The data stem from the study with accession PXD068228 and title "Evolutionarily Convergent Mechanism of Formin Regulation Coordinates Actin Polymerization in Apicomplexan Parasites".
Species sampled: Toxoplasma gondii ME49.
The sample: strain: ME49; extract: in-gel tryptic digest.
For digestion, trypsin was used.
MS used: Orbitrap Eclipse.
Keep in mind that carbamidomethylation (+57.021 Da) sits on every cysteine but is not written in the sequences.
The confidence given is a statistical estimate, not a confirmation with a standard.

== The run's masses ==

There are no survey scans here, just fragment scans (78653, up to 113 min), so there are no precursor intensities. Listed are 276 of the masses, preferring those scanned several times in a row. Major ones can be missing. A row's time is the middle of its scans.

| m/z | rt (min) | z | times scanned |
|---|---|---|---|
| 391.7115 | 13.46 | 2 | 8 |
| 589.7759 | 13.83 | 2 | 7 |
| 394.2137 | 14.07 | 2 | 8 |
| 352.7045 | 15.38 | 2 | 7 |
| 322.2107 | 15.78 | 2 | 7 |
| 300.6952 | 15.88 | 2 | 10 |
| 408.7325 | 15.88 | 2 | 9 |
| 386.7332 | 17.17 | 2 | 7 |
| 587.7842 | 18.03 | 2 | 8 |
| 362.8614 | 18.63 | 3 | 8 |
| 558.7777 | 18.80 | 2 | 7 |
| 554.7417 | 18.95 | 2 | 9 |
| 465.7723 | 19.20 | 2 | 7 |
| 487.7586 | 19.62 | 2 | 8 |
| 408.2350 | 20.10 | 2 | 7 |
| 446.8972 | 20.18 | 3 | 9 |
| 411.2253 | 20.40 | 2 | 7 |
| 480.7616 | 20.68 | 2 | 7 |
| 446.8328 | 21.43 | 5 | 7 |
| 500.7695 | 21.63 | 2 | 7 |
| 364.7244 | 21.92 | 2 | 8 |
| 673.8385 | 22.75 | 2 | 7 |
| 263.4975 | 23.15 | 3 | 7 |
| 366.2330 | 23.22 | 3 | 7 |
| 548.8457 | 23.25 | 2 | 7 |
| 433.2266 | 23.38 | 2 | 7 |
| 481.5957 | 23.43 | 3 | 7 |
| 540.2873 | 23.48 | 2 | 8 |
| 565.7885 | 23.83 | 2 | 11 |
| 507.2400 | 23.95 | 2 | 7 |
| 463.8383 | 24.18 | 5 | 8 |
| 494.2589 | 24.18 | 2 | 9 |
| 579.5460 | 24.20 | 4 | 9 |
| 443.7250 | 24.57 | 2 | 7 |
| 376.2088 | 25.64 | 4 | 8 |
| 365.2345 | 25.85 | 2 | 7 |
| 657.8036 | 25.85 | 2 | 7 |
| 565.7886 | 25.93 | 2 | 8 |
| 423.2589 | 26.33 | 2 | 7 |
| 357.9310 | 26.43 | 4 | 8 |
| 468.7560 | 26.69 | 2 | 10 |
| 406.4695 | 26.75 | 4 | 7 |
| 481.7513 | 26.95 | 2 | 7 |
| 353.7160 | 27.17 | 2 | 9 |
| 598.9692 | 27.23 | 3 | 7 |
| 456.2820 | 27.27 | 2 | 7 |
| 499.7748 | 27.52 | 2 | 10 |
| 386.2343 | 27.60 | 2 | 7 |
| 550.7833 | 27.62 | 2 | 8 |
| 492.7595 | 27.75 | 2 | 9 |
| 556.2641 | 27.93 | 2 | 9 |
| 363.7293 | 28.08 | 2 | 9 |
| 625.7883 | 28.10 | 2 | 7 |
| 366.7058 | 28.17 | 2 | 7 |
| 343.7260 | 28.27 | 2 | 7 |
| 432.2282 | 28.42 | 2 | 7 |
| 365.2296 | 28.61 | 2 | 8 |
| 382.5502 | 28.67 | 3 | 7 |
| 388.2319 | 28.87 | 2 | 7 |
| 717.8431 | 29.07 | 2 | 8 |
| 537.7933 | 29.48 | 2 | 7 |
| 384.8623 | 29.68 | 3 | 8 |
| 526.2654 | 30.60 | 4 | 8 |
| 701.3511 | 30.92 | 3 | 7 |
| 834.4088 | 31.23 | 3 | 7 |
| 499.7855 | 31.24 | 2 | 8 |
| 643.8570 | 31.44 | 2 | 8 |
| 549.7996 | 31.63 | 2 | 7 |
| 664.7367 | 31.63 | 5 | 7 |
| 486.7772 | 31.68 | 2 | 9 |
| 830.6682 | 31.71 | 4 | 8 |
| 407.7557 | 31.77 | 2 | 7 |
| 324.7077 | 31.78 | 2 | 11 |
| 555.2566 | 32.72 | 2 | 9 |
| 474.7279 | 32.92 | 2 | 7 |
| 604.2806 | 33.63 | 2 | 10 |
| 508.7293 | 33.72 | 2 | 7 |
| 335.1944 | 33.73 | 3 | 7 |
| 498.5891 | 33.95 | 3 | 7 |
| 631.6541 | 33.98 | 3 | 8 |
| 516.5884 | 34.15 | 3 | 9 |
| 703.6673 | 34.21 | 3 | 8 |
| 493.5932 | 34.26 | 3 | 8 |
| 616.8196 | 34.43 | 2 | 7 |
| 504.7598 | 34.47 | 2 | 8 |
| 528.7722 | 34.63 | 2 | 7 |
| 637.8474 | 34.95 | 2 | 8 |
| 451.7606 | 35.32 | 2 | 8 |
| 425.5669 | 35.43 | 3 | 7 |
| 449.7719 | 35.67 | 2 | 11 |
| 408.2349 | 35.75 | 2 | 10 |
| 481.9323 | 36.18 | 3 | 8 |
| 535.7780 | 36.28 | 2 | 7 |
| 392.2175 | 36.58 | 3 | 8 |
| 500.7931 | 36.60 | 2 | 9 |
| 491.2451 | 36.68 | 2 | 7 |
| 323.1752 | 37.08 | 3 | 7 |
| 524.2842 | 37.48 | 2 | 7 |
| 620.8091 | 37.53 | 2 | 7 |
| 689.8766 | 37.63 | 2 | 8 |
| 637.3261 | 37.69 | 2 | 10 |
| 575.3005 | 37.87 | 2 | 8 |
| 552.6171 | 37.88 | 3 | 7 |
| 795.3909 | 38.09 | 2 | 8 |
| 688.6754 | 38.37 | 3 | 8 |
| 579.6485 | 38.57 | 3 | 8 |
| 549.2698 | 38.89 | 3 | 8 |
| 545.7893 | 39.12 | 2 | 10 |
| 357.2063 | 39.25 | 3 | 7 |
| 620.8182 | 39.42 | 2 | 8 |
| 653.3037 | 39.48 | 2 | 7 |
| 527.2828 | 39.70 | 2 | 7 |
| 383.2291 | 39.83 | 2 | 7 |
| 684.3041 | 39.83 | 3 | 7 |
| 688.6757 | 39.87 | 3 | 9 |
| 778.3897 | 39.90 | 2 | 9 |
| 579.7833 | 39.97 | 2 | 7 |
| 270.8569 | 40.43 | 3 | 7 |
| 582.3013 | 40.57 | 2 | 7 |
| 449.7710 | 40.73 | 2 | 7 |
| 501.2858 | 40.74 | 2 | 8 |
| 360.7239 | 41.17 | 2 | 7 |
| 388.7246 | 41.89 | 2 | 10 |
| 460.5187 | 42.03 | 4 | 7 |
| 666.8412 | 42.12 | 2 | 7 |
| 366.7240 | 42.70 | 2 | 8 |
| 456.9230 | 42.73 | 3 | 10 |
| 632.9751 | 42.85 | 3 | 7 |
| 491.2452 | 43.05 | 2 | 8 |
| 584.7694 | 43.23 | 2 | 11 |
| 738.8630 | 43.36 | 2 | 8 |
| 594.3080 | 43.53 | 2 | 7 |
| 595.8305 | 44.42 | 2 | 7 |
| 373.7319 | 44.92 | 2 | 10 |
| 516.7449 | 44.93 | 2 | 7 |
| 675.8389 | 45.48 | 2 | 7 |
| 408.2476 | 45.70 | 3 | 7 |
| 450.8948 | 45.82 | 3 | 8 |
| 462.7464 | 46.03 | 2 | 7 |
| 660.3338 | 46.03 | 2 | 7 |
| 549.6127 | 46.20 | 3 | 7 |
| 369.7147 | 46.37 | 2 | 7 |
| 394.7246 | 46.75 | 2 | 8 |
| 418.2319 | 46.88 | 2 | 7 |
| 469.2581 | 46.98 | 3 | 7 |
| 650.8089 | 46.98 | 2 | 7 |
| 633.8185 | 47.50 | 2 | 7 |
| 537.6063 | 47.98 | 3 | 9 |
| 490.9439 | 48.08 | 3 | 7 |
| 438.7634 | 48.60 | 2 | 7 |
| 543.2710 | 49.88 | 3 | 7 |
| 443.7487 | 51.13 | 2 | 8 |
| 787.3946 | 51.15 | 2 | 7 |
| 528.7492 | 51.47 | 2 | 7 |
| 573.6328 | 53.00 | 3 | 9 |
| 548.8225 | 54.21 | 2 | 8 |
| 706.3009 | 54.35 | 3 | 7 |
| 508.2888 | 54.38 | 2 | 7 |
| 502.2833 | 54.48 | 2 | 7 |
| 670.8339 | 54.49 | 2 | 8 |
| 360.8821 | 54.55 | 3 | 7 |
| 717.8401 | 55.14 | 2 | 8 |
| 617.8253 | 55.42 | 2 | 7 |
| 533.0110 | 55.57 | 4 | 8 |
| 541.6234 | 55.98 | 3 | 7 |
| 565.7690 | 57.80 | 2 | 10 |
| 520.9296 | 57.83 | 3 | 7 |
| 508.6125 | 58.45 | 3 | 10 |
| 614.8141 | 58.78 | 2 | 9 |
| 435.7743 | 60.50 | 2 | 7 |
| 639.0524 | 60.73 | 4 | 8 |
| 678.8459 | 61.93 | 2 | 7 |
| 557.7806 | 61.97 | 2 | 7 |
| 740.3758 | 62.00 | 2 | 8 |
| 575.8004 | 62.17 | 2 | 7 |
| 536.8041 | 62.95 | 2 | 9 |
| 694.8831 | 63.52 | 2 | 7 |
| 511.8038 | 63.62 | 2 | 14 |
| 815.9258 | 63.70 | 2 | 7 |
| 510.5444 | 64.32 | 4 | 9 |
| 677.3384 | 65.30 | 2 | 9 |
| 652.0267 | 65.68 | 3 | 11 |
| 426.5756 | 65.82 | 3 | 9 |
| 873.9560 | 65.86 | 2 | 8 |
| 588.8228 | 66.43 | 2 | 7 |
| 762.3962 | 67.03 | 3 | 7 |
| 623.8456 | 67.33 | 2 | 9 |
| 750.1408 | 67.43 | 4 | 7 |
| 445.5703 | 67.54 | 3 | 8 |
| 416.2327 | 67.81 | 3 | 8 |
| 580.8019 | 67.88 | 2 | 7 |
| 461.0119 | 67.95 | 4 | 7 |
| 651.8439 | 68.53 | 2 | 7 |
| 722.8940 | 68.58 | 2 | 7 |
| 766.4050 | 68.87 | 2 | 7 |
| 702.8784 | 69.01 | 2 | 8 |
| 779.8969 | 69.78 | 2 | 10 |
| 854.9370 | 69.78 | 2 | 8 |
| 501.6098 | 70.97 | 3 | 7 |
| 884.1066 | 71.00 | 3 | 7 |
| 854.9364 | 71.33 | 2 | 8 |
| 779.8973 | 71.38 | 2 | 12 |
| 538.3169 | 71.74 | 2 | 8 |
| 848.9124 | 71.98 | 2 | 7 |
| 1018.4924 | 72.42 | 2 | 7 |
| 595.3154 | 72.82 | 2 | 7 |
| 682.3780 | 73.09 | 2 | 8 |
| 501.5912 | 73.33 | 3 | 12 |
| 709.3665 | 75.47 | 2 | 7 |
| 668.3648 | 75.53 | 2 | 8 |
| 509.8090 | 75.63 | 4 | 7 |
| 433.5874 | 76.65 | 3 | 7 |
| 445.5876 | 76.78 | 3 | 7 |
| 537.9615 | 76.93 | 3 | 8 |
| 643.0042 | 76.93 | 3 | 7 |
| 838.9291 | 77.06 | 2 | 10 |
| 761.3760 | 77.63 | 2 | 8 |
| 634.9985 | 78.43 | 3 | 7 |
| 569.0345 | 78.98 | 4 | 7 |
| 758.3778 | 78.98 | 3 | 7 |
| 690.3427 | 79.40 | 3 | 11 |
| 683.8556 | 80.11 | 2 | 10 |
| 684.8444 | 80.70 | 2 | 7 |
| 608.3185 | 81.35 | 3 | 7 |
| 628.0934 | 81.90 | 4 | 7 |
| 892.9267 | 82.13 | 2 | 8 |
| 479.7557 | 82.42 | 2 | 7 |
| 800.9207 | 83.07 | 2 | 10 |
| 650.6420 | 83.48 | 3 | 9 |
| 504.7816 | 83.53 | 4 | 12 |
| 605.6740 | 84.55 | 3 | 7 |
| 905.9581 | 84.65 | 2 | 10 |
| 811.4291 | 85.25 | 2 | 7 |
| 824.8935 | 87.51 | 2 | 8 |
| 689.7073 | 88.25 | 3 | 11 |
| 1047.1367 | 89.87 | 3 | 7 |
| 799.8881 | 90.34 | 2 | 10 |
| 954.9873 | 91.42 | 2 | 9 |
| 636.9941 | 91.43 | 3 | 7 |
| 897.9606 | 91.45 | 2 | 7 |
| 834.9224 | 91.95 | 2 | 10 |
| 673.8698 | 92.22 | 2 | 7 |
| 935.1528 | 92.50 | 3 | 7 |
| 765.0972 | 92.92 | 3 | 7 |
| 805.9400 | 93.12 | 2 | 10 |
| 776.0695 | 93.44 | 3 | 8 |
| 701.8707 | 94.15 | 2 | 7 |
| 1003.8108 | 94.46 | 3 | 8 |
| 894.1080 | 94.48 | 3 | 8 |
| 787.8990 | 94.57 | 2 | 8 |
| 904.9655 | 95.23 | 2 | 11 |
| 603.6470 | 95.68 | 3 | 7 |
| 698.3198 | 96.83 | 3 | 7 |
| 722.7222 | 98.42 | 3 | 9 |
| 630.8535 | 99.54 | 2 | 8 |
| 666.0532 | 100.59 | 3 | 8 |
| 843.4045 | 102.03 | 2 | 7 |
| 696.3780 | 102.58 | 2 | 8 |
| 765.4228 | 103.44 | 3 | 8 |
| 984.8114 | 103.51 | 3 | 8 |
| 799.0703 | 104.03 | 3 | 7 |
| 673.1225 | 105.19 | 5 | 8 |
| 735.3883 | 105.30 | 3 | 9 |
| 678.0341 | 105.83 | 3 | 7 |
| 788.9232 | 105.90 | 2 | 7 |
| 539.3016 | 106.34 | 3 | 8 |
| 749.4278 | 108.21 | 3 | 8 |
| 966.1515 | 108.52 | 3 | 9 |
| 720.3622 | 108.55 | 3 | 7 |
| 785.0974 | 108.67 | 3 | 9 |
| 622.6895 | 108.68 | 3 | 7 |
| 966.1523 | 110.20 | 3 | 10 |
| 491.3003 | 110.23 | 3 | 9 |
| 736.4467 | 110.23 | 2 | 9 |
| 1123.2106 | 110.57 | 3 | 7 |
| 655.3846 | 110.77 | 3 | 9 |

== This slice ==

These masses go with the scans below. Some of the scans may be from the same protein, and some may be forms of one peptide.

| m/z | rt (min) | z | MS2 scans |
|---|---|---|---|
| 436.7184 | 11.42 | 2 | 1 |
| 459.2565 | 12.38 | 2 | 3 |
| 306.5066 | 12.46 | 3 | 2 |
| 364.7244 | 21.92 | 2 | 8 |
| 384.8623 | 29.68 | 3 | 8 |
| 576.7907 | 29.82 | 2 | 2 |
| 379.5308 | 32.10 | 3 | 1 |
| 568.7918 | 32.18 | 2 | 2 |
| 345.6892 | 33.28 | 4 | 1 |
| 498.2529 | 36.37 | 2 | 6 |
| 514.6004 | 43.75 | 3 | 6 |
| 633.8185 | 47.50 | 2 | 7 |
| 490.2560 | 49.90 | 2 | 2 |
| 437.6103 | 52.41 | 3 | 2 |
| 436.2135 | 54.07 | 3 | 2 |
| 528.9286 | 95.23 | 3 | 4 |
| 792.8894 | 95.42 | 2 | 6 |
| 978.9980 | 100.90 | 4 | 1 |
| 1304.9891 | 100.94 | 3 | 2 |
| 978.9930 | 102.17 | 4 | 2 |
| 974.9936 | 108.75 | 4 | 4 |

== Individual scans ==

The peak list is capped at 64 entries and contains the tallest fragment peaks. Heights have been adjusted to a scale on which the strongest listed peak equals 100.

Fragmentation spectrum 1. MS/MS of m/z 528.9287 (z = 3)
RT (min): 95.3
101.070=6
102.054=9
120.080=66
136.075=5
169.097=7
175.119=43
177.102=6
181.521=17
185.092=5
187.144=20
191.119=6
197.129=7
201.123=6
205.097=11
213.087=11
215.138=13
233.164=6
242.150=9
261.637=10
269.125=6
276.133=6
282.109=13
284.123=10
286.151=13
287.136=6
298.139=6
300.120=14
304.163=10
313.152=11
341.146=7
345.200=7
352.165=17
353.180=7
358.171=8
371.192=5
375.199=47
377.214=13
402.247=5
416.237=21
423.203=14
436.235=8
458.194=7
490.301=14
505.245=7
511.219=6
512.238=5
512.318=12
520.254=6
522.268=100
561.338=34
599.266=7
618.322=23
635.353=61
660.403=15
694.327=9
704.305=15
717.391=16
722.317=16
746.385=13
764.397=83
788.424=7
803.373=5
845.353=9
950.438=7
Annotated peaks: y1 +R 175.119 | y2 +E 304.163 | y3 +A 375.199 | y4 +F 522.268 | y4++ 261.637 | y5 +L 635.353 | y6 +E 764.397 | b2 +FG 205.097 | b3 +F 352.165 | b4 +A 423.203 | b5 +P 520.254 | b7 +DS 722.317 | b9 +VE 950.438 | y2-H2O 286.151 | y2-NH3 287.136 | y3-NH3 358.171 | y4-NH3 505.245 | y5-NH3 618.322 | y6-H2O 746.385 | b7-H2O 704.305 | b8-H2O 803.373 | a2 177.102 | internal AP 169.097 | internal PD-CO 185.092 | internal PD 213.087 | internal GFA 276.133 | internal PDS-H2O 282.109 | internal APD 284.123 | internal PDS 300.120 | Imm-E 102.054 | Imm-F 120.080
Potential peptides:
1. FGFAPDSVELFAER (very high)
Likely interfering peptide: TLPAEVDSLVALTTR (3+, m/z 529.30): b2 215.138 | y3 377.214 | y4 490.301 | y5 561.338 | y6 660.403

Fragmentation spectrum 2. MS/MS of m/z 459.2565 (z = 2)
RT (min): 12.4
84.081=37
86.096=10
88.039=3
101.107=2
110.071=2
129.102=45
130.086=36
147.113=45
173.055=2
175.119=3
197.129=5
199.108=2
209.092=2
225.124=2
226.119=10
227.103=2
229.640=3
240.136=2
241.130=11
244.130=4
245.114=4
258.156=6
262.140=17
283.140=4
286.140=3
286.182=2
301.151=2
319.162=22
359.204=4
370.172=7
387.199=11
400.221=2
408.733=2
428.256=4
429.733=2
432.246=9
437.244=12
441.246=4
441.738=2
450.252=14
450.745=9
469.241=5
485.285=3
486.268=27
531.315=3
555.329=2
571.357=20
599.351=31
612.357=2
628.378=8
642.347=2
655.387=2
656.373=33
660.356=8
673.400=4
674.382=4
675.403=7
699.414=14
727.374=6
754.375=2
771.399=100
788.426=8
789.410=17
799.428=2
Annotated peaks: y1 +K 147.113 | y2 +D 262.140 | y3 +G 319.162 | y4 +L 432.246 | y5 +V 531.315 | y6 +E 660.356 | y7++ +R 408.733 | b2 +TR 258.156 | b3 +E 387.199 | b4 +V 486.268 | b5 +L 599.351 | b6 +G 656.373 | b7 +D 771.399 | y1-H2O 129.102 | y1-NH3 130.086 | y2-H2O 244.130 | y2-NH3 245.114 | y3-H2O 301.151 | y6-H2O 642.347 | y7-NH3 799.428 | y7-NH3++ 400.221 | b2-NH3 241.130 | b3-NH3 370.172 | b4-NH3 469.241 | b7-NH3 754.375 | a3 359.204 | a5 571.357 | a6 628.378 | p-H2O++ 450.252 | p-NH3++ 450.745 | internal GD 173.055 | internal LGD 286.140 | Imm-K-NH3 84.081 | Imm-L/I 86.096 | Imm-D 88.039 | Imm-K 101.107
Potential peptides:
1. TREVLGDK (very high)

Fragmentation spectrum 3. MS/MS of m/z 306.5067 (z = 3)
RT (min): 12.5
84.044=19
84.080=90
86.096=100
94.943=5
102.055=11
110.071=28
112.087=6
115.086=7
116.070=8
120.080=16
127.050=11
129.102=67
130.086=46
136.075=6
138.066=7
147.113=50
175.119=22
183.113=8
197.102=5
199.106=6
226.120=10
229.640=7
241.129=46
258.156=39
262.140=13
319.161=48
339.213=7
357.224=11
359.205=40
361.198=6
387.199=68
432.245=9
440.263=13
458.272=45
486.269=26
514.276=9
Same neutral mass as scan 2, in a different charge state and at about the same time. Shared peaks include scan 2's b2, b3, b4, y1, y2, y3 and y4.
Annotated peaks: y1 +K 147.113 | y2 +D 262.140 | y3 +G 319.161 | y4 +L 432.245 | b2 +TR 258.156 | b3 +E 387.199 | b4 +V 486.269 | y1-H2O 129.102 | y1-NH3 130.086 | b2-NH3 241.129 | a3 359.205 | a4 458.272 | Imm-E-H2O 84.044 | Imm-K-NH3 84.080 | Imm-L/I 86.096 | Imm-E 102.055 | Imm-R-NH3 112.087
Potential peptides:
1. TREVLGDK (very high)

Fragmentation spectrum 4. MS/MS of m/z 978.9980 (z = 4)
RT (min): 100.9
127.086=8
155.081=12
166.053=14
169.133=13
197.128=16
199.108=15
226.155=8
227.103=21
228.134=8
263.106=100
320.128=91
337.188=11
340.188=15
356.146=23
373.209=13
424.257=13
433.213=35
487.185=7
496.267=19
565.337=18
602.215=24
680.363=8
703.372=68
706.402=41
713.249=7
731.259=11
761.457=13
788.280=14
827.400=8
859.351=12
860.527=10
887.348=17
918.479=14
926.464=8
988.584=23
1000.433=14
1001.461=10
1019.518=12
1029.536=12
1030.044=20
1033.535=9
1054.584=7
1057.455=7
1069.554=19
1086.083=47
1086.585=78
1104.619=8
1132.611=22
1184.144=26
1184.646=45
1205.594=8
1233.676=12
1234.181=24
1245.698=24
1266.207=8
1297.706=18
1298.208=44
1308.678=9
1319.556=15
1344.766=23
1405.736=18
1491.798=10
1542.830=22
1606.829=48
Annotated peaks: y1 +M[Oxidation] 166.053 | y2 +P 263.106 | y3 +G 320.128 | y4 +L 433.213 | y12 1319.556 | b5 496.267 | b7 +PL 706.402 | b9 +PD 918.479 | b11 +TI 1132.611 | b12 +I 1245.698 | b13 +V 1344.766 | b14 +M[Oxidation] 1491.798 | b15 +D 1606.829 | b19++ 1029.536 | b20++ +I 1086.083 | b22++ +PV 1184.144 | b23++ +V 1233.676 | b24++ +Q 1297.706 | y2-CH4SO 199.108 | b15-CH4SO 1542.830 | a11 1104.619 | internal GP-CO 127.086 | internal GP 155.081 | internal PV-CO 169.133 | internal PV 197.128 | internal PK 226.155 | internal PE 227.103 | internal VQ 228.134 | internal PEI 340.188 | internal PEE 356.146 | internal PVVQ 424.257 | internal PEEM 487.185 | internal PKPEI 565.337 | internal PEEMD 602.215 | internal PEEMDE 731.259 | b19++ isotope 1030.044 | b20++ isotope 1086.585 | b22++ isotope 1184.646 | b23++ isotope 1234.181 | b24++ isotope 1298.208
Potential peptides:
1. RGPANPLPDTIIVM[Oxidation]DPKPEIPVVQPEEMDEGVLGPM[Oxidation] (high)

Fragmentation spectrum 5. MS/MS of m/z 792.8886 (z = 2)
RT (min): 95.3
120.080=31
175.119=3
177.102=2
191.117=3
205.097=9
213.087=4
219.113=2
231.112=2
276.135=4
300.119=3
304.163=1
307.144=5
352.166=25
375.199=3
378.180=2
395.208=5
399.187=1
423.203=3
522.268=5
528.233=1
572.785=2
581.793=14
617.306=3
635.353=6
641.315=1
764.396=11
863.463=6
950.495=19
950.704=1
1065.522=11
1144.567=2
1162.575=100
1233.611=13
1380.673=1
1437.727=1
Same neutral mass as scan 1, at another charge and at about the same time. Recurring here: that scan's b3, b4, y1, y2, y3, y4, y5 and y6.
Annotated peaks: y1 +R 175.119 | y2 +E 304.163 | y3 +A 375.199 | y4 +F 522.268 | y5 +L 635.353 | y6 +E 764.396 | y7 +V 863.463 | y8 +S 950.495 | y9 +D 1065.522 | y10 +P 1162.575 | y10++ 581.793 | y11 +A 1233.611 | y11++ 617.306 | y12 +F 1380.673 | b2 +FG 205.097 | b3 +F 352.166 | b4 +A 423.203 | y10-H2O 1144.567 | y10-H2O++ 572.785 | a2 177.102 | a4 395.208 | internal FA-CO 191.117 | internal PD 213.087 | internal FA 219.113 | internal GFA 276.135 | internal PDS 300.119 | internal PDSV 399.187 | internal PDSVE 528.233 | internal PDSVEL 641.315 | Imm-F 120.080
Potential peptides:
1. FGFAPDSVELFAER (very high)

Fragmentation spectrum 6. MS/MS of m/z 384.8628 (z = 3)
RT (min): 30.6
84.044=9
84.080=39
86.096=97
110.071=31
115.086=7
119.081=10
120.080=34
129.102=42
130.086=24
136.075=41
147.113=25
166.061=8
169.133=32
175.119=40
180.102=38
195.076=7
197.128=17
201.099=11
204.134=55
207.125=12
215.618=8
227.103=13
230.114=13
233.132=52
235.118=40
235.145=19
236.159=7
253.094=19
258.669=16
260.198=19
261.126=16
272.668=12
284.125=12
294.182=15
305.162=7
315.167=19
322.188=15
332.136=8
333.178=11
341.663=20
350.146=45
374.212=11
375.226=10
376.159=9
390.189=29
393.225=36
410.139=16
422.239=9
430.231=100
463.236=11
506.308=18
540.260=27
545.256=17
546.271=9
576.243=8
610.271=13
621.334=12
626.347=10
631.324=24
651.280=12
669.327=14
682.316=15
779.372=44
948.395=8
Annotated peaks: y1 +K 147.113 | y2 +G 204.134 | y3 +E 333.178 | y4 +P 430.231 | y4++ 215.618 | y5 +D 545.256 | y6 +H 682.316 | y6++ 341.663 | y7 +P 779.372 | y7++ 390.189 | b2 +IM[Oxidation] 261.126 | b3 +L 374.212 | y1-H2O 129.102 | y1-NH3 130.086 | y3-H2O 315.167 | b2-CH4SO 197.128 | a2 233.132 | internal PH-CO 207.125 | internal PE 227.103 | internal PH 235.118 | internal HD 253.094 | internal PEG 284.125 | internal PHD 350.146 | internal PHDPE 576.243 | Imm-E-H2O 84.044 | Imm-K-NH3 84.080 | Imm-L/I 86.096 | Imm-H 110.071
Potential peptides:
1. IM[Oxidation]LPHDPEGK (very high)

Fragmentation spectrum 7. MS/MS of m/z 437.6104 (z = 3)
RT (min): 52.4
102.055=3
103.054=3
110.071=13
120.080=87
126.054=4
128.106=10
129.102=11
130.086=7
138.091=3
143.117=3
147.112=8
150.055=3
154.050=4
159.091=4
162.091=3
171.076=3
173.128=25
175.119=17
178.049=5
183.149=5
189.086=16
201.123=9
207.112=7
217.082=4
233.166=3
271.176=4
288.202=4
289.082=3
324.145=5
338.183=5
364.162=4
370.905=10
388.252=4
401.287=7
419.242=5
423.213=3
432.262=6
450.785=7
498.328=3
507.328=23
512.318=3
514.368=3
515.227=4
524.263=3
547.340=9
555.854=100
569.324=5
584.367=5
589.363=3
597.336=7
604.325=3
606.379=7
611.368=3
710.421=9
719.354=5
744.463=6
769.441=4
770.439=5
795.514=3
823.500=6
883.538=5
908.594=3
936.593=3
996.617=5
Annotated peaks: y1 +R 175.119 | y2 +I 288.202 | y3 +I 401.287 | y4 +I 514.368 | y6 +TE 744.463 | y7++ +R 450.785 | y8++ +I 507.328 | y9++ +P 555.854 | y9+++ 370.905 | y10++ +T 606.379 | b2 +VT 201.123 | b9++ 512.318 | y2-NH3 271.176 | y7-NH3 883.538 | y8-NH3 996.617 | y8-H2O++ 498.328 | y9-NH3++ 547.340 | a2 173.128 | internal PIRTE 597.336 | internal PIRTEI 710.421 | Imm-E 102.055
Potential peptides:
1. VTPIRTEIIIR (very high)

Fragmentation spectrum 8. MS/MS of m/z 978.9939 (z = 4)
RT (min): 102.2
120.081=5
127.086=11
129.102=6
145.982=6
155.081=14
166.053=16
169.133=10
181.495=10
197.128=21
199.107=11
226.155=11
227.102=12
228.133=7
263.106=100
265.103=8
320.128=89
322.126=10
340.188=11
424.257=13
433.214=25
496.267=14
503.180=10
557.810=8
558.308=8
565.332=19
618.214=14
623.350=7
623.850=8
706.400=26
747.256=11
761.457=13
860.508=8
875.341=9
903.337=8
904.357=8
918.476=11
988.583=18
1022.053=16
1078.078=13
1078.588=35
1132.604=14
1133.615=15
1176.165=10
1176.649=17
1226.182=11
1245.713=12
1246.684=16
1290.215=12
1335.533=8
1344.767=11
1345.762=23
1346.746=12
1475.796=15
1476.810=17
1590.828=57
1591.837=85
Same precursor as scan 4. A modification may sit on another residue here, which would move the fragments between the two sites. The peaks in common include scan 4's b9, b11, b12, b13, y1, y2, y3 and y4.
Annotated peaks: y1 +M[Oxidation] 166.053 | y2 +P 263.106 | y3 +G 320.128 | y4 +L 433.214 | y12 1335.533 | b5 496.267 | b7 +PL 706.400 | b9 +PD 918.476 | b11 +TI 1132.604 | b12 +I 1245.713 | b12++ 623.350 | b13 +V 1344.767 | b14 +M 1475.796 | b15 +D 1590.828 | b20++ 1078.078 | b22++ +PV 1176.165 | y2-CH4SO 199.107 | b11-H2O++ 557.810 | internal GP-CO 127.086 | internal GP 155.081 | internal PV-CO 169.133 | internal PV 197.128 | internal PK 226.155 | internal PE 227.102 | internal VQ 228.133 | internal PEI 340.188 | internal PVVQ 424.257 | internal PEEM[Oxidation] 503.180 | internal PKPEI 565.332 | b11-H2O++ isotope 558.308 | b12++ isotope 623.850 | b11 isotope 1133.615 | b14 isotope 1476.810 | b15 isotope 1591.837
Potential peptides:
1. RGPANPLPDTIIVMDPKPEIPVVQPEEM[Oxidation]DEGVLGPM[Oxidation] (high)

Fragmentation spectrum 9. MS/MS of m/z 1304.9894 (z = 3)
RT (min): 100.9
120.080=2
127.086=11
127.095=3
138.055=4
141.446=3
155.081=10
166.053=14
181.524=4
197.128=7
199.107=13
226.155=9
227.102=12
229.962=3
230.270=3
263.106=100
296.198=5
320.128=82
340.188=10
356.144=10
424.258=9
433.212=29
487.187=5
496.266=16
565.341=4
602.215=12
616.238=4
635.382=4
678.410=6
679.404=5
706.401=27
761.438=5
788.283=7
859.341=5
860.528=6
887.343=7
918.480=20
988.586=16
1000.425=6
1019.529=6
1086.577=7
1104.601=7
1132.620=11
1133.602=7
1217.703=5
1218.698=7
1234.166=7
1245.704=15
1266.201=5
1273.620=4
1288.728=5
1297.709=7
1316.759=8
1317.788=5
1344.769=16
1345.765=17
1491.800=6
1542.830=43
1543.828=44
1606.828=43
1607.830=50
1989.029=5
Same neutral mass as scan 8, in a different charge state. A modification may sit on another residue here, which would move the fragments between the two sites. Recurring here: scan 8's b9, b11, b12, b13, y1, y2, y3 and y4.
Annotated peaks: y1 +M[Oxidation] 166.053 | y2 +P 263.106 | y3 +G 320.128 | y4 +L 433.212 | b5 496.266 | b7 +PL 706.401 | b9 +PD 918.480 | b10 +T 1019.529 | b11 +I 1132.620 | b12 +I 1245.704 | b13 +V 1344.769 | b14 +M[Oxidation] 1491.800 | b15 +D 1606.828 | b24++ 1297.709 | y2-CH4SO 199.107 | b15-CH4SO 1542.830 | a7 678.410 | a12 1217.703 | internal GP-CO 127.086 | internal GP 155.081 | internal PV 197.128 | internal PK 226.155 | internal PE 227.102 | internal PVV 296.198 | internal PEI 340.188 | internal PEE 356.144 | internal PVVQ 424.258 | internal PEEM 487.187 | internal PEEMD 602.215 | internal PEIPVV 635.382 | a12 isotope 1218.698 | b13 isotope 1345.765 | b15-CH4SO isotope 1543.828 | b15 isotope 1607.830
Potential peptides:
1. RGPANPLPDTIIVM[Oxidation]DPKPEIPVVQPEEMDEGVLGPM[Oxidation] (high)

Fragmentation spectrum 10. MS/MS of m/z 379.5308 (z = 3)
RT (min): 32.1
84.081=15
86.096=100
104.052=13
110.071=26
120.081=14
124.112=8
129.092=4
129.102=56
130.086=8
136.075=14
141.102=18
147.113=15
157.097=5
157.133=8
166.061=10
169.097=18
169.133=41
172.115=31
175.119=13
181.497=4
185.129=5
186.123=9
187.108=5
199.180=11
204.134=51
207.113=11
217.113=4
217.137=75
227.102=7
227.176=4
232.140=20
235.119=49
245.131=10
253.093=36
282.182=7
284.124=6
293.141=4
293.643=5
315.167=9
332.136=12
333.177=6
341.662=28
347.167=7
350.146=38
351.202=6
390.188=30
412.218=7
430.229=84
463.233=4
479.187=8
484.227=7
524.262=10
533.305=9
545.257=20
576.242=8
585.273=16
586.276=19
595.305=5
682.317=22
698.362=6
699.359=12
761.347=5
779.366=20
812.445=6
Compared with scan 6, the neutral mass is about 16.00 Da lighter. Shared peaks include that scan's y2, y3, y4, y5, y6, y6++, y7 and y7++. Shifted by that mass: that scan's b2 to 245.131.
Annotated peaks: y1 +K 147.113 | y2 +G 204.134 | y3 +E 333.177 | y4 +P 430.229 | y5 +D 545.257 | y6 +H 682.317 | y6++ 341.662 | y7 +P 779.366 | y7++ 390.188 | b2 +IM 245.131 | y1-H2O 129.102 | y1-NH3 130.086 | y2-H2O 186.123 | y2-NH3 187.108 | y3-H2O 315.167 | y4-H2O 412.218 | a2 217.137 | internal PE 227.102 | internal PH 235.119 | internal HD 253.093 | internal PEG 284.124 | internal PHD 350.146 | internal LPHD 463.233 | internal HDPE 479.187 | internal PHDPE 576.242 | Imm-K-NH3 84.081 | Imm-L/I 86.096 | Imm-M 104.052 | Imm-H 110.071
Potential peptides:
1. IMLPHDPEGK (very high)
Likely interfering peptide: GVPALITHDGR (3+, m/z 379.21): b2 157.097 | y1 175.119 | y2 232.140 | y3 347.167 | y4 484.227 | y5 585.273 | y6 698.362

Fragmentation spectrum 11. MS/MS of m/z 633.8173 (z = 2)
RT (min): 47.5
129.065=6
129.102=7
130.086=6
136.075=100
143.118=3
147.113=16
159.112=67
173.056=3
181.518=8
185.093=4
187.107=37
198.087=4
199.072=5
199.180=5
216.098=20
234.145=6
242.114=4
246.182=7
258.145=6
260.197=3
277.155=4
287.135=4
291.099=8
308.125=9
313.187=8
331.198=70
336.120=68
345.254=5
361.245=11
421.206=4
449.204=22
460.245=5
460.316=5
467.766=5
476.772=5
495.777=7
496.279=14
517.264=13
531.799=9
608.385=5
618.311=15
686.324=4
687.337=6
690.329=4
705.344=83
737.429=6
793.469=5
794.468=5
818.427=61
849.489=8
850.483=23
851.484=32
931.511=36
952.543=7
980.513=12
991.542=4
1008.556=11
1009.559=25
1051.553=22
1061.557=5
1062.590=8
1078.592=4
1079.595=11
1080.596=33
Annotated peaks: y1 +K 147.113 | y2 +S 234.145 | y3 +P 331.198 | y4 +E 460.245 | y5 +G 517.264 | y6 +T 618.311 | y7 +S 705.344 | y8 +I 818.427 | y9 +L 931.511 | b2 +DG 173.056 | b3 +Y 336.120 | b4 +L 449.204 | y1-H2O 129.102 | y1-NH3 130.086 | y3-H2O 313.187 | y7-H2O 687.337 | a3 308.125 | a4 421.206 | internal PS 185.093 | internal YL 277.155 | Imm-Y 136.075
Potential peptides:
1. DGYLISTGEPSK (very high)

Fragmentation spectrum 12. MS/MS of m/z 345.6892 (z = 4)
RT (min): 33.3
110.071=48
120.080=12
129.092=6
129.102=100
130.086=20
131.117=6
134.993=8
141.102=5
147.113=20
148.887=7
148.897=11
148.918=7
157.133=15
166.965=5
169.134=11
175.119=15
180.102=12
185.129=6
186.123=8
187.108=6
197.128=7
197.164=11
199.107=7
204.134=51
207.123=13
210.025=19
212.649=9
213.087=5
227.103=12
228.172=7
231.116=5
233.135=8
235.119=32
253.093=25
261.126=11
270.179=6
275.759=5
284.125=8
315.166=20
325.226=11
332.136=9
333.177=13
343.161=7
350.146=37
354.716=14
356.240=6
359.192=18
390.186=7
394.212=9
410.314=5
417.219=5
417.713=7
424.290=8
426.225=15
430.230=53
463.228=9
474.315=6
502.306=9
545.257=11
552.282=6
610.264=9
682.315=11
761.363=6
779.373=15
Against scan 6, the neutral mass is about 227.16 Da heavier. The peaks in common include scan 6's y1, y2, y3, y4, y5, y6, y7 and y7++.
Annotated peaks: y1 +K 147.113 | y2 +G 204.134 | y3 +E 333.177 | y4 +P 430.230 | y5 +D 545.257 | y6 +H 682.315 | y7 +P 779.373 | y7++ 390.186 | b2 +VK 228.172 | y1-H2O 129.102 | y1-NH3 130.086 | y2-H2O 186.123 | y2-NH3 187.108 | y3-H2O 315.166 | y7-H2O 761.363 | b4-CH4SO 424.290 | internal PEG 284.125 | internal PHD 350.146 | internal LPHD 463.228 | internal KIM[Oxidation]L 502.306 | Imm-H 110.071
Potential peptides:
1. VKIM[Oxidation]LPHDPEGK (very high)

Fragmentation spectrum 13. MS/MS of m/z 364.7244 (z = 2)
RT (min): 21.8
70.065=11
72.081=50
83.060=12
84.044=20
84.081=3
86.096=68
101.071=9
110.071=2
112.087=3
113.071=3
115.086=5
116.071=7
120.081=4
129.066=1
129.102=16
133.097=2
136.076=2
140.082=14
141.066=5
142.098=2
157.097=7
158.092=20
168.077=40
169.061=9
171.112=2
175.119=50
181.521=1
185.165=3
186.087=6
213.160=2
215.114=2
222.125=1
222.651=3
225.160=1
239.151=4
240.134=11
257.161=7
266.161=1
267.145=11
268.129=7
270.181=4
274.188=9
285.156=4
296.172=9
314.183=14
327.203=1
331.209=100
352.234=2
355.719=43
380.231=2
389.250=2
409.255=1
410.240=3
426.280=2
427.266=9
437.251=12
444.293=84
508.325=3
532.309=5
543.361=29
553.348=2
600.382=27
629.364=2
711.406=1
Annotated peaks: y1 +R 175.119 | y2 +V 274.188 | y3 +G 331.209 | y4 +L 444.293 | y4++ 222.651 | y5 +V 543.361 | y6 +G 600.382 | b2 +QG 186.087 | b3 +V 285.156 | y3-NH3 314.183 | y4-H2O 426.280 | y4-NH3 427.266 | b2-H2O 168.077 | b2-NH3 169.061 | b3-H2O 267.145 | b3-NH3 268.129 | b4-H2O 380.231 | b5-H2O 437.251 | a1 101.071 | a2 158.092 | a3 257.161 | p-H2O++ 355.719 | internal GV-CO 129.102 | internal GV 157.097 | internal LG 171.112 | internal VL-CO 185.165 | internal VL 213.160 | internal GVL 270.181 | internal GVLG 327.203 | Imm-V 72.081 | Imm-Q-NH3 84.044 | Imm-L/I 86.096 | Imm-R-NH3 112.087
Potential peptides:
1. QGVLGVR (very high)

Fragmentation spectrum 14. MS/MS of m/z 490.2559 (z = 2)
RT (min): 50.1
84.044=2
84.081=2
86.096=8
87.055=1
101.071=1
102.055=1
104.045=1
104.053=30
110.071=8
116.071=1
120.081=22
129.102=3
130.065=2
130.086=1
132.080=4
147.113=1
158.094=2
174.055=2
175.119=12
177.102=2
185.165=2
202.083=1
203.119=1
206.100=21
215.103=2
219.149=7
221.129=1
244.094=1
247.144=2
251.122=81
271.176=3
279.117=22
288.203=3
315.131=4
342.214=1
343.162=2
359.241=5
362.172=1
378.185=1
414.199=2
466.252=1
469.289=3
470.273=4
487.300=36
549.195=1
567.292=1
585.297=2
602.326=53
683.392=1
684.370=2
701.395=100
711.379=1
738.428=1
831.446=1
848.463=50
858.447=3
Annotated peaks: y1 +R 175.119 | y2 +I 288.203 | y3 +A 359.241 | y4 +Q 487.300 | y5 +D 602.326 | y6 +V 701.395 | y7 +F 848.463 | b2 +MF 279.117 | b3 +V 378.185 | y1-NH3 158.094 | y2-NH3 271.176 | y3-NH3 342.214 | y4-H2O 469.289 | y4-NH3 470.273 | y5-NH3 585.297 | y6-NH3 684.370 | a2 251.122 | internal VD 215.103 | internal FV-CO 219.149 | internal DQ 244.094 | internal FV 247.144 | internal DQA 315.131 | internal VDQ 343.162 | internal FVD 362.172 | internal VDQA 414.199 | Imm-Q-NH3 84.044 | Imm-L/I 86.096 | Imm-Q 101.071 | Imm-M 104.053 | Imm-F 120.081
Potential peptides:
1. MFVDQAIR (very high)

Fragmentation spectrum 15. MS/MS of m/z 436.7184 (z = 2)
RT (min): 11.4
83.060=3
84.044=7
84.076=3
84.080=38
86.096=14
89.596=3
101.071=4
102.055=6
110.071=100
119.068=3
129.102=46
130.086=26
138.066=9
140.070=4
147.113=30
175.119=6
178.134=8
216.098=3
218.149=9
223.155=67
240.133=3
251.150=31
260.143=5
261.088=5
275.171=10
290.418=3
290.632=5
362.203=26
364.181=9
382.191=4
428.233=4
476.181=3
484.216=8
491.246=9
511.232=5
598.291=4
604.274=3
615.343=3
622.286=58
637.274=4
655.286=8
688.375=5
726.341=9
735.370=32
Annotated peaks: y1 +K 147.113 | y2 +A 218.149 | y3 +G 275.171 | y4 +S 362.203 | y5 +E 491.246 | y6 +M 622.286 | y7 +I 735.370 | b2 +HI 251.150 | b3 +M 382.191 | b4 +E 511.232 | b6 +SG 655.286 | y1-H2O 129.102 | y1-NH3 130.086 | y6-H2O 604.274 | b3-H2O 364.181 | b5-H2O++ 290.632 | b6-H2O 637.274 | a2 223.155 | internal SGA 216.098 | internal ME 261.088 | Imm-E-H2O 84.044 | Imm-K-NH3 84.080 | Imm-L/I 86.096 | Imm-E 102.055 | Imm-H 110.071
Potential peptides:
1. HIMESGAK (very high)

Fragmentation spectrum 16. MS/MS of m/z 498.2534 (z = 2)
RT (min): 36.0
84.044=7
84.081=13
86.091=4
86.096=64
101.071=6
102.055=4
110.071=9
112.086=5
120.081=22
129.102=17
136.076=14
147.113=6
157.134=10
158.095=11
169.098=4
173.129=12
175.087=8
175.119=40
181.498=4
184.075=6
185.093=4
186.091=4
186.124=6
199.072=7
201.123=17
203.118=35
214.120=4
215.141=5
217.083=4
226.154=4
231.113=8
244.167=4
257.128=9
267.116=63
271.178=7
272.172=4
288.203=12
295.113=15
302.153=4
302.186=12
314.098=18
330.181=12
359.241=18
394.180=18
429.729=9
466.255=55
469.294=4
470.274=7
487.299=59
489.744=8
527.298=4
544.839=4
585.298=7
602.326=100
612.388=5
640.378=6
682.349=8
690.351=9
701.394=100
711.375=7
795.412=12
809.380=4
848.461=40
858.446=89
Relative to scan 14, this peptide measures about 16.00 Da heavier. Recurring here: scan 14's y1, y2, y3, y4, y5, y6 and y7. Shifted by that mass: scan 14's b2 to 295.113, b3 to 394.180.
Annotated peaks: y1 +R 175.119 | y2 +I 288.203 | y3 +A 359.241 | y4 +Q 487.299 | y5 +D 602.326 | y6 +V 701.394 | y7 +F 848.461 | b2 +M[Oxidation]F 295.113 | b3 +V 394.180 | y1-NH3 158.095 | y2-NH3 271.178 | y4-NH3 470.274 | y5-NH3 585.298 | b2-CH4SO 231.113 | b3-CH4SO 330.181 | a2 267.116 | p-CH4SO++ 466.255 | p-NH3++ 489.744 | Imm-Q-NH3 84.044 | Imm-L/I 86.096 | Imm-Q 101.071 | Imm-R-NH3 112.086 | Imm-F 120.081
Potential peptides:
1. M[Oxidation]FVDQAIR (very high)

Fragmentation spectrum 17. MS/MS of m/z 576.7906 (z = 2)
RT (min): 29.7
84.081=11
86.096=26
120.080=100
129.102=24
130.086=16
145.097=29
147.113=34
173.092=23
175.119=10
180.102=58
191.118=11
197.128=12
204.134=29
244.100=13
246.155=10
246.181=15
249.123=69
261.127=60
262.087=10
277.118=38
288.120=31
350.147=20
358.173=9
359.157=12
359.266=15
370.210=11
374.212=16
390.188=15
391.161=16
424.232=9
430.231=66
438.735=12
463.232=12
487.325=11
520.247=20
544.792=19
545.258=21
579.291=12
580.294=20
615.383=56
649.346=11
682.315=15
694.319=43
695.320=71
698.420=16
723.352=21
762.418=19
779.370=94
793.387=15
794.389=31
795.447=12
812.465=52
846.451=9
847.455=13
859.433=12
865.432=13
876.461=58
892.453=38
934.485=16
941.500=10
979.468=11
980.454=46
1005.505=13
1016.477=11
The same neutral mass as scan 6, in a different charge state. Recurring here: that scan's b3, y1, y2, y4, y5, y6, y7 and y7++.
Annotated peaks: y1 +K 147.113 | y2 +G 204.134 | y4 +PE 430.231 | y5 +D 545.258 | y6 +H 682.315 | y7 +P 779.370 | y7++ 390.188 | y8 +L 892.453 | y9++ +M[Oxidation] 520.247 | b2 +IM[Oxidation] 261.127 | b3 +L 374.212 | b6 +PHD 723.352 | y1-H2O 129.102 | y1-NH3 130.086 | b2-CH4SO 197.128 | p-CH4SO++ 544.792 | internal PHD 350.147 | internal LPHD 463.232 | Imm-K-NH3 84.081 | Imm-L/I 86.096
Potential peptides:
1. IM[Oxidation]LPHDPEGK (very high)

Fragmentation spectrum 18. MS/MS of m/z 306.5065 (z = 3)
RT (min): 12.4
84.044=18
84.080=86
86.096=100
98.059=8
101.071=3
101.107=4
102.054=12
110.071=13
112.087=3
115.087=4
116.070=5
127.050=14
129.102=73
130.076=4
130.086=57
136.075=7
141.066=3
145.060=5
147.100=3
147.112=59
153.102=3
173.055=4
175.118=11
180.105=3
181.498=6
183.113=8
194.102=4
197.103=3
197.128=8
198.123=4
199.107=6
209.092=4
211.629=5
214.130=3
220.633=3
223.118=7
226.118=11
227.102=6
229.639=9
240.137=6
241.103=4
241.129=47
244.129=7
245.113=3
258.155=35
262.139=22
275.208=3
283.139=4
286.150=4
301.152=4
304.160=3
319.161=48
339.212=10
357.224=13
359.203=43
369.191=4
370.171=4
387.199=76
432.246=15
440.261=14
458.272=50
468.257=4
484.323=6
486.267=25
Same precursor as scan 3 and at about the same time. Shared peaks include that scan's b2, b3, b4, y1, y2, y3 and y4.
Annotated peaks: y1 +K 147.112 | y2 +D 262.139 | y3 +G 319.161 | y4 +L 432.246 | b2 +TR 258.155 | b3 +E 387.199 | b3++ 194.102 | b4 +V 486.267 | y1-H2O 129.102 | y1-NH3 130.086 | y2-H2O 244.129 | y2-NH3 245.113 | y3-H2O 301.152 | b2-NH3 241.129 | b3-H2O 369.191 | b3-NH3 370.171 | b4-H2O 468.257 | a3 359.203 | a4 458.272 | internal GD-CO 145.060 | internal GD 173.055 | internal RE 286.150 | Imm-E-H2O 84.044 | Imm-K-NH3 84.080 | Imm-L/I 86.096 | Imm-K 101.107 | Imm-E 102.054 | Imm-R-NH3 112.087
Potential peptides:
1. TREVLGDK (very high)

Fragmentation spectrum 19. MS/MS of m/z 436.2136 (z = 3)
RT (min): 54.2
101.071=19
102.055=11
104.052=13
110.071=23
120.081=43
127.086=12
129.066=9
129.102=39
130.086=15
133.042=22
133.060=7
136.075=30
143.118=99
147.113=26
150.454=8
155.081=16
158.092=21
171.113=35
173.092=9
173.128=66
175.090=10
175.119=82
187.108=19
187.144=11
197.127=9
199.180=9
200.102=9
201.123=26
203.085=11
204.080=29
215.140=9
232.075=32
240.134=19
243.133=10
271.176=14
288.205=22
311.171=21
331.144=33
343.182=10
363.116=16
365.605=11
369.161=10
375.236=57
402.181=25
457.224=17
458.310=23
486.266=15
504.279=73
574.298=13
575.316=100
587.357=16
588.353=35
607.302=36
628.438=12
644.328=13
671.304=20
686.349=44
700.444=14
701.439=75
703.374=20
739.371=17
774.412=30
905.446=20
Annotated peaks: y1 +R 175.119 | y2 +L 288.205 | y3 +S 375.236 | y4 +E 504.279 | y5 +A 575.316 | y6 +Q 703.374 | y7 +A 774.412 | y8 +M 905.446 | b2 +GL 171.113 | b3 +C 331.144 | b4 +A 402.181 | y1-NH3 158.092 | y2-NH3 271.176 | y4-H2O 486.266 | y6-NH3 686.349 | y6-H2O++ 343.182 | a2 143.118 | internal SL-CO 173.128 | internal AM-CO 175.090 | internal AQ 200.102 | internal SL 201.123 | internal AM 203.085 | internal CA-CO 204.080 | internal CA 232.075 | internal CAM 363.116 | Imm-Q 101.071 | Imm-E 102.055 | Imm-M 104.052 | Imm-C(cam) 133.042
Potential peptides:
1. GLCAMAQAESLR (very high)

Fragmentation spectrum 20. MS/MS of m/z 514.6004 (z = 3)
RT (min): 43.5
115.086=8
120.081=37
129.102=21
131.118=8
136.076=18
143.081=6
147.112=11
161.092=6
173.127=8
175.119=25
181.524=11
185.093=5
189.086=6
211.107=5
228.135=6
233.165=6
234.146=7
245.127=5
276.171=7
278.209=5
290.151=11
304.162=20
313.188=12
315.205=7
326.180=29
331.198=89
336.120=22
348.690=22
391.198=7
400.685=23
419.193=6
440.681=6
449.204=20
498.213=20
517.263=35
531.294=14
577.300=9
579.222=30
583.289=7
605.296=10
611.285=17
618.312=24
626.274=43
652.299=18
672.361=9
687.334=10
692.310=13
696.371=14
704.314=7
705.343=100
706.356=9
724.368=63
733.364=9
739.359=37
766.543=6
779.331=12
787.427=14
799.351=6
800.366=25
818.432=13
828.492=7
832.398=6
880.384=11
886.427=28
Compared with scan 11, the neutral mass is about 275.16 Da heavier. Recurring here: that scan's y1, y2, y3, y5, y6, y7 and y8. Shifted by that mass: that scan's b3 to 611.285 (b5 here), b4 to 724.368 (b6 here).
Annotated peaks: y1 +K 147.112 | y2 +S 234.146 | y3 +P 331.198 | y5 +GE 517.263 | y6 +T 618.312 | y7 +S 705.343 | y8 +I 818.432 | b2 +FK 276.171 | b3 +D 391.198 | b5 +GY 611.285 | b6 +L 724.368 | y1-H2O 129.102 | y3-H2O 313.188 | y7-H2O 687.334 | b6-H2O 706.356 | a5 583.289 | a6 696.371 | internal ST-CO 161.092 | internal PS 185.093 | internal ST 189.086 | internal DGY 336.120 | internal DGYL 449.204 | Imm-F 120.081 | Imm-Y 136.076
Potential peptides:
1. FKDGYLISTGEPSK (very high)

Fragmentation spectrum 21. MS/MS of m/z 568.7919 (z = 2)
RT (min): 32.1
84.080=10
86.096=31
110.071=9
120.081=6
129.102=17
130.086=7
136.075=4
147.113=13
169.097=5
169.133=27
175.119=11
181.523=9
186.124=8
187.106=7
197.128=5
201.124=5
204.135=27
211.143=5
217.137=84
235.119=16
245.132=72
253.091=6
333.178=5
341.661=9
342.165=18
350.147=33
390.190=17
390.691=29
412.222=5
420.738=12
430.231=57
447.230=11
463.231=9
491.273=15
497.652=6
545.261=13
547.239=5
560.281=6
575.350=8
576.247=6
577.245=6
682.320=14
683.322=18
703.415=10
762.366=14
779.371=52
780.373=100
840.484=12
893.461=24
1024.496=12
The same neutral mass as scan 10, in a different charge state and at about the same time. Shared peaks include that scan's y2, y3, y4, y5, y6, y6++, y7 and y7++.
Annotated peaks: y1 +K 147.113 | y2 +G 204.135 | y3 +E 333.178 | y4 +P 430.231 | y5 +D 545.261 | y6 +H 682.320 | y6++ 341.661 | y7 +P 779.371 | y7++ 390.190 | b2 +IM 245.132 | y1-H2O 129.102 | y1-NH3 130.086 | y2-H2O 186.124 | y2-NH3 187.106 | y4-H2O 412.222 | a2 217.137 | p-NH3++ 560.281 | internal LP 211.143 | internal PH 235.119 | internal HD 253.091 | internal PHD 350.147 | internal LPHD 463.231 | internal PHDPE 576.247 | Imm-K-NH3 84.080 | Imm-L/I 86.096 | Imm-H 110.071
Potential peptides:
1. IMLPHDPEGK (very high)

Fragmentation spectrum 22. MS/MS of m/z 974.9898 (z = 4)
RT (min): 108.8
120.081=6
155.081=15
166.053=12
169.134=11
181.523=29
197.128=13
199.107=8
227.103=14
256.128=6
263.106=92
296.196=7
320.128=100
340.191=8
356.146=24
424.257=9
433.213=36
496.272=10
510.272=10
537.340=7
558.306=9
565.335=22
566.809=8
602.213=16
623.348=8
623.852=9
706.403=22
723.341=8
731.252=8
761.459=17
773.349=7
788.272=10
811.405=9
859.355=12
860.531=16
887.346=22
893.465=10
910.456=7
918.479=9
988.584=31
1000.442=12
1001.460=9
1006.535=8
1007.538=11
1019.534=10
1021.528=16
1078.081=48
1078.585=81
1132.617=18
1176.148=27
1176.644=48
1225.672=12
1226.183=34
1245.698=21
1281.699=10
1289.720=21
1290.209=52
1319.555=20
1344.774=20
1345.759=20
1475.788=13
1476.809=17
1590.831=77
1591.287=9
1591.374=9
Compared with scan 9, this peptide measures about 16.02 Da lighter. The peaks in common include that scan's b10, b11, b12, b13, y1, y2, y3 and y4. Moved by the same mass, divided by the ion's charge: scan 9's b14 to 1475.788, b15 to 1590.831, b24++ to 1289.720.
Annotated peaks: y1 +M[Oxidation] 166.053 | y2 +P 263.106 | y3 +G 320.128 | y4 +L 433.213 | y12 1319.555 | b5 496.272 | b7 +PL 706.403 | b9 +PD 918.479 | b10 +T 1019.534 | b10++ 510.272 | b11 +I 1132.617 | b11++ 566.809 | b12 +I 1245.698 | b12++ 623.348 | b13 +V 1344.774 | b14 +M 1475.788 | b15 +D 1590.831 | b19++ 1021.528 | b20++ +I 1078.081 | b22++ +PV 1176.148 | b23++ +V 1225.672 | b24++ +Q 1289.720 | y2-CH4SO 199.107 | y3-CH4SO 256.128 | b11-NH3++ 558.306 | internal GP 155.081 | internal PV-CO 169.134 | internal PV 197.128 | internal PE 227.103 | internal PVV 296.196 | internal PEE 356.146 | internal PVVQ 424.257 | internal PKPEI 565.335 | internal PEEMD 602.213 | internal PEEMDE 731.252 | b12++ isotope 623.852 | b20++ isotope 1078.585 | b22++ isotope 1176.644 | b23++ isotope 1226.183
Potential peptides:
1. RGPANPLPDTIIVMDPKPEIPVVQPEEMDEGVLGPM[Oxidation] (very high)

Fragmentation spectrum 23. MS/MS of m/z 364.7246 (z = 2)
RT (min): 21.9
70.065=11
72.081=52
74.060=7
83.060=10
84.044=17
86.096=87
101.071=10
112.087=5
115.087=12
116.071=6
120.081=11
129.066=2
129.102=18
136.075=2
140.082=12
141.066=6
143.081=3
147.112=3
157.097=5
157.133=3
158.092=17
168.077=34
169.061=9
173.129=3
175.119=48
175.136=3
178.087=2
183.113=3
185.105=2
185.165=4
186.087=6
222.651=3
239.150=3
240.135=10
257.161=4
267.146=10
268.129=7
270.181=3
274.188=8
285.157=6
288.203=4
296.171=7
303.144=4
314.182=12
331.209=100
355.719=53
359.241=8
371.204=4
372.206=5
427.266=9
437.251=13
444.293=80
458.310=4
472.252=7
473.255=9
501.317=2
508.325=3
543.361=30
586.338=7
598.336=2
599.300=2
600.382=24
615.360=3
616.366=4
Same precursor as scan 13 and at about the same time. Recurring here: scan 13's b3, y1, y2, y3, y4, y4++, y5 and y6.
Annotated peaks: y1 +R 175.119 | y2 +V 274.188 | y3 +G 331.209 | y4 +L 444.293 | y4++ 222.651 | y5 +V 543.361 | y6 +G 600.382 | b2 +QG 186.087 | b3 +V 285.157 | y3-NH3 314.182 | y4-NH3 427.266 | b2-H2O 168.077 | b2-NH3 169.061 | b3-H2O 267.146 | b3-NH3 268.129 | b5-H2O 437.251 | a1 101.071 | a2 158.092 | a3 257.161 | p-H2O++ 355.719 | internal GV-CO 129.102 | internal GV 157.097 | internal GVL 270.181 | Imm-V 72.081 | Imm-Q-NH3 84.044 | Imm-L/I 86.096 | Imm-R-NH3 112.087
Potential peptides:
1. QGVLGVR (very high)

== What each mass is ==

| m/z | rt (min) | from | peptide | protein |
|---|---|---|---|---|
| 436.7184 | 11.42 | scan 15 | HIMESGAK | RPS3 |
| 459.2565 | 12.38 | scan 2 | TREVLGDK | RPS3 |
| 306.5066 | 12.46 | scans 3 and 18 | TREVLGDK | RPS3 |
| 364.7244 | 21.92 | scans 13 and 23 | QGVLGVR | RPS3 |
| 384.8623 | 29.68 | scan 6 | IM[Oxidation]LPHDPEGK | RPS3 |
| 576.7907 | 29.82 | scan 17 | IM[Oxidation]LPHDPEGK | RPS3 |
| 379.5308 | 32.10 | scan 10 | IMLPHDPEGK | RPS3 |
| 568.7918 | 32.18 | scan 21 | IMLPHDPEGK | RPS3 |
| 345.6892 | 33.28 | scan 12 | VKIM[Oxidation]LPHDPEGK | RPS3 |
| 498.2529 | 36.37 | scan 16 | M[Oxidation]FVDQAIR | RPS3 |
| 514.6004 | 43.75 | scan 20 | FKDGYLISTGEPSK | RPS3 |
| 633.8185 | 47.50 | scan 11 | DGYLISTGEPSK | RPS3 |
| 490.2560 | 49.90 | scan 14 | MFVDQAIR | RPS3 |
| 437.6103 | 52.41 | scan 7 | VTPIRTEIIIR | RPS3 |
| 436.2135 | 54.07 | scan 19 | GLCAMAQAESLR | RPS3 |
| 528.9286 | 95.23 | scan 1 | FGFAPDSVELFAER | RPS3 |
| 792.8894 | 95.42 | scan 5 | FGFAPDSVELFAER | RPS3 |
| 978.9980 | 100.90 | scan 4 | RGPANPLPDTIIVM[Oxidation]DPKPEIPVVQPEEMDEGVLGPM[Oxidation] | RPS3 |
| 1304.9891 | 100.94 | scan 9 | RGPANPLPDTIIVM[Oxidation]DPKPEIPVVQPEEMDEGVLGPM[Oxidation] | RPS3 |
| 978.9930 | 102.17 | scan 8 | RGPANPLPDTIIVMDPKPEIPVVQPEEM[Oxidation]DEGVLGPM[Oxidation] | RPS3 |
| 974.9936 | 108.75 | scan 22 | RGPANPLPDTIIVMDPKPEIPVVQPEEMDEGVLGPM[Oxidation] | RPS3 |

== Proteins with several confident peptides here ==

- Scans 1, 2, 3, 4, 5, 6, 7, 8, 9, 10, 11, 12, 13, 14, 15, 16, 17, 18, 19, 20, 21, 22 and 23: 12 peptides of 40S ribosomal protein S3 (RPS3, S8EZS1). These scans cover residues 63-73, 77-84, 99-112, 117-128, 147-154, 174-195 and 201-255 of its 255 residues.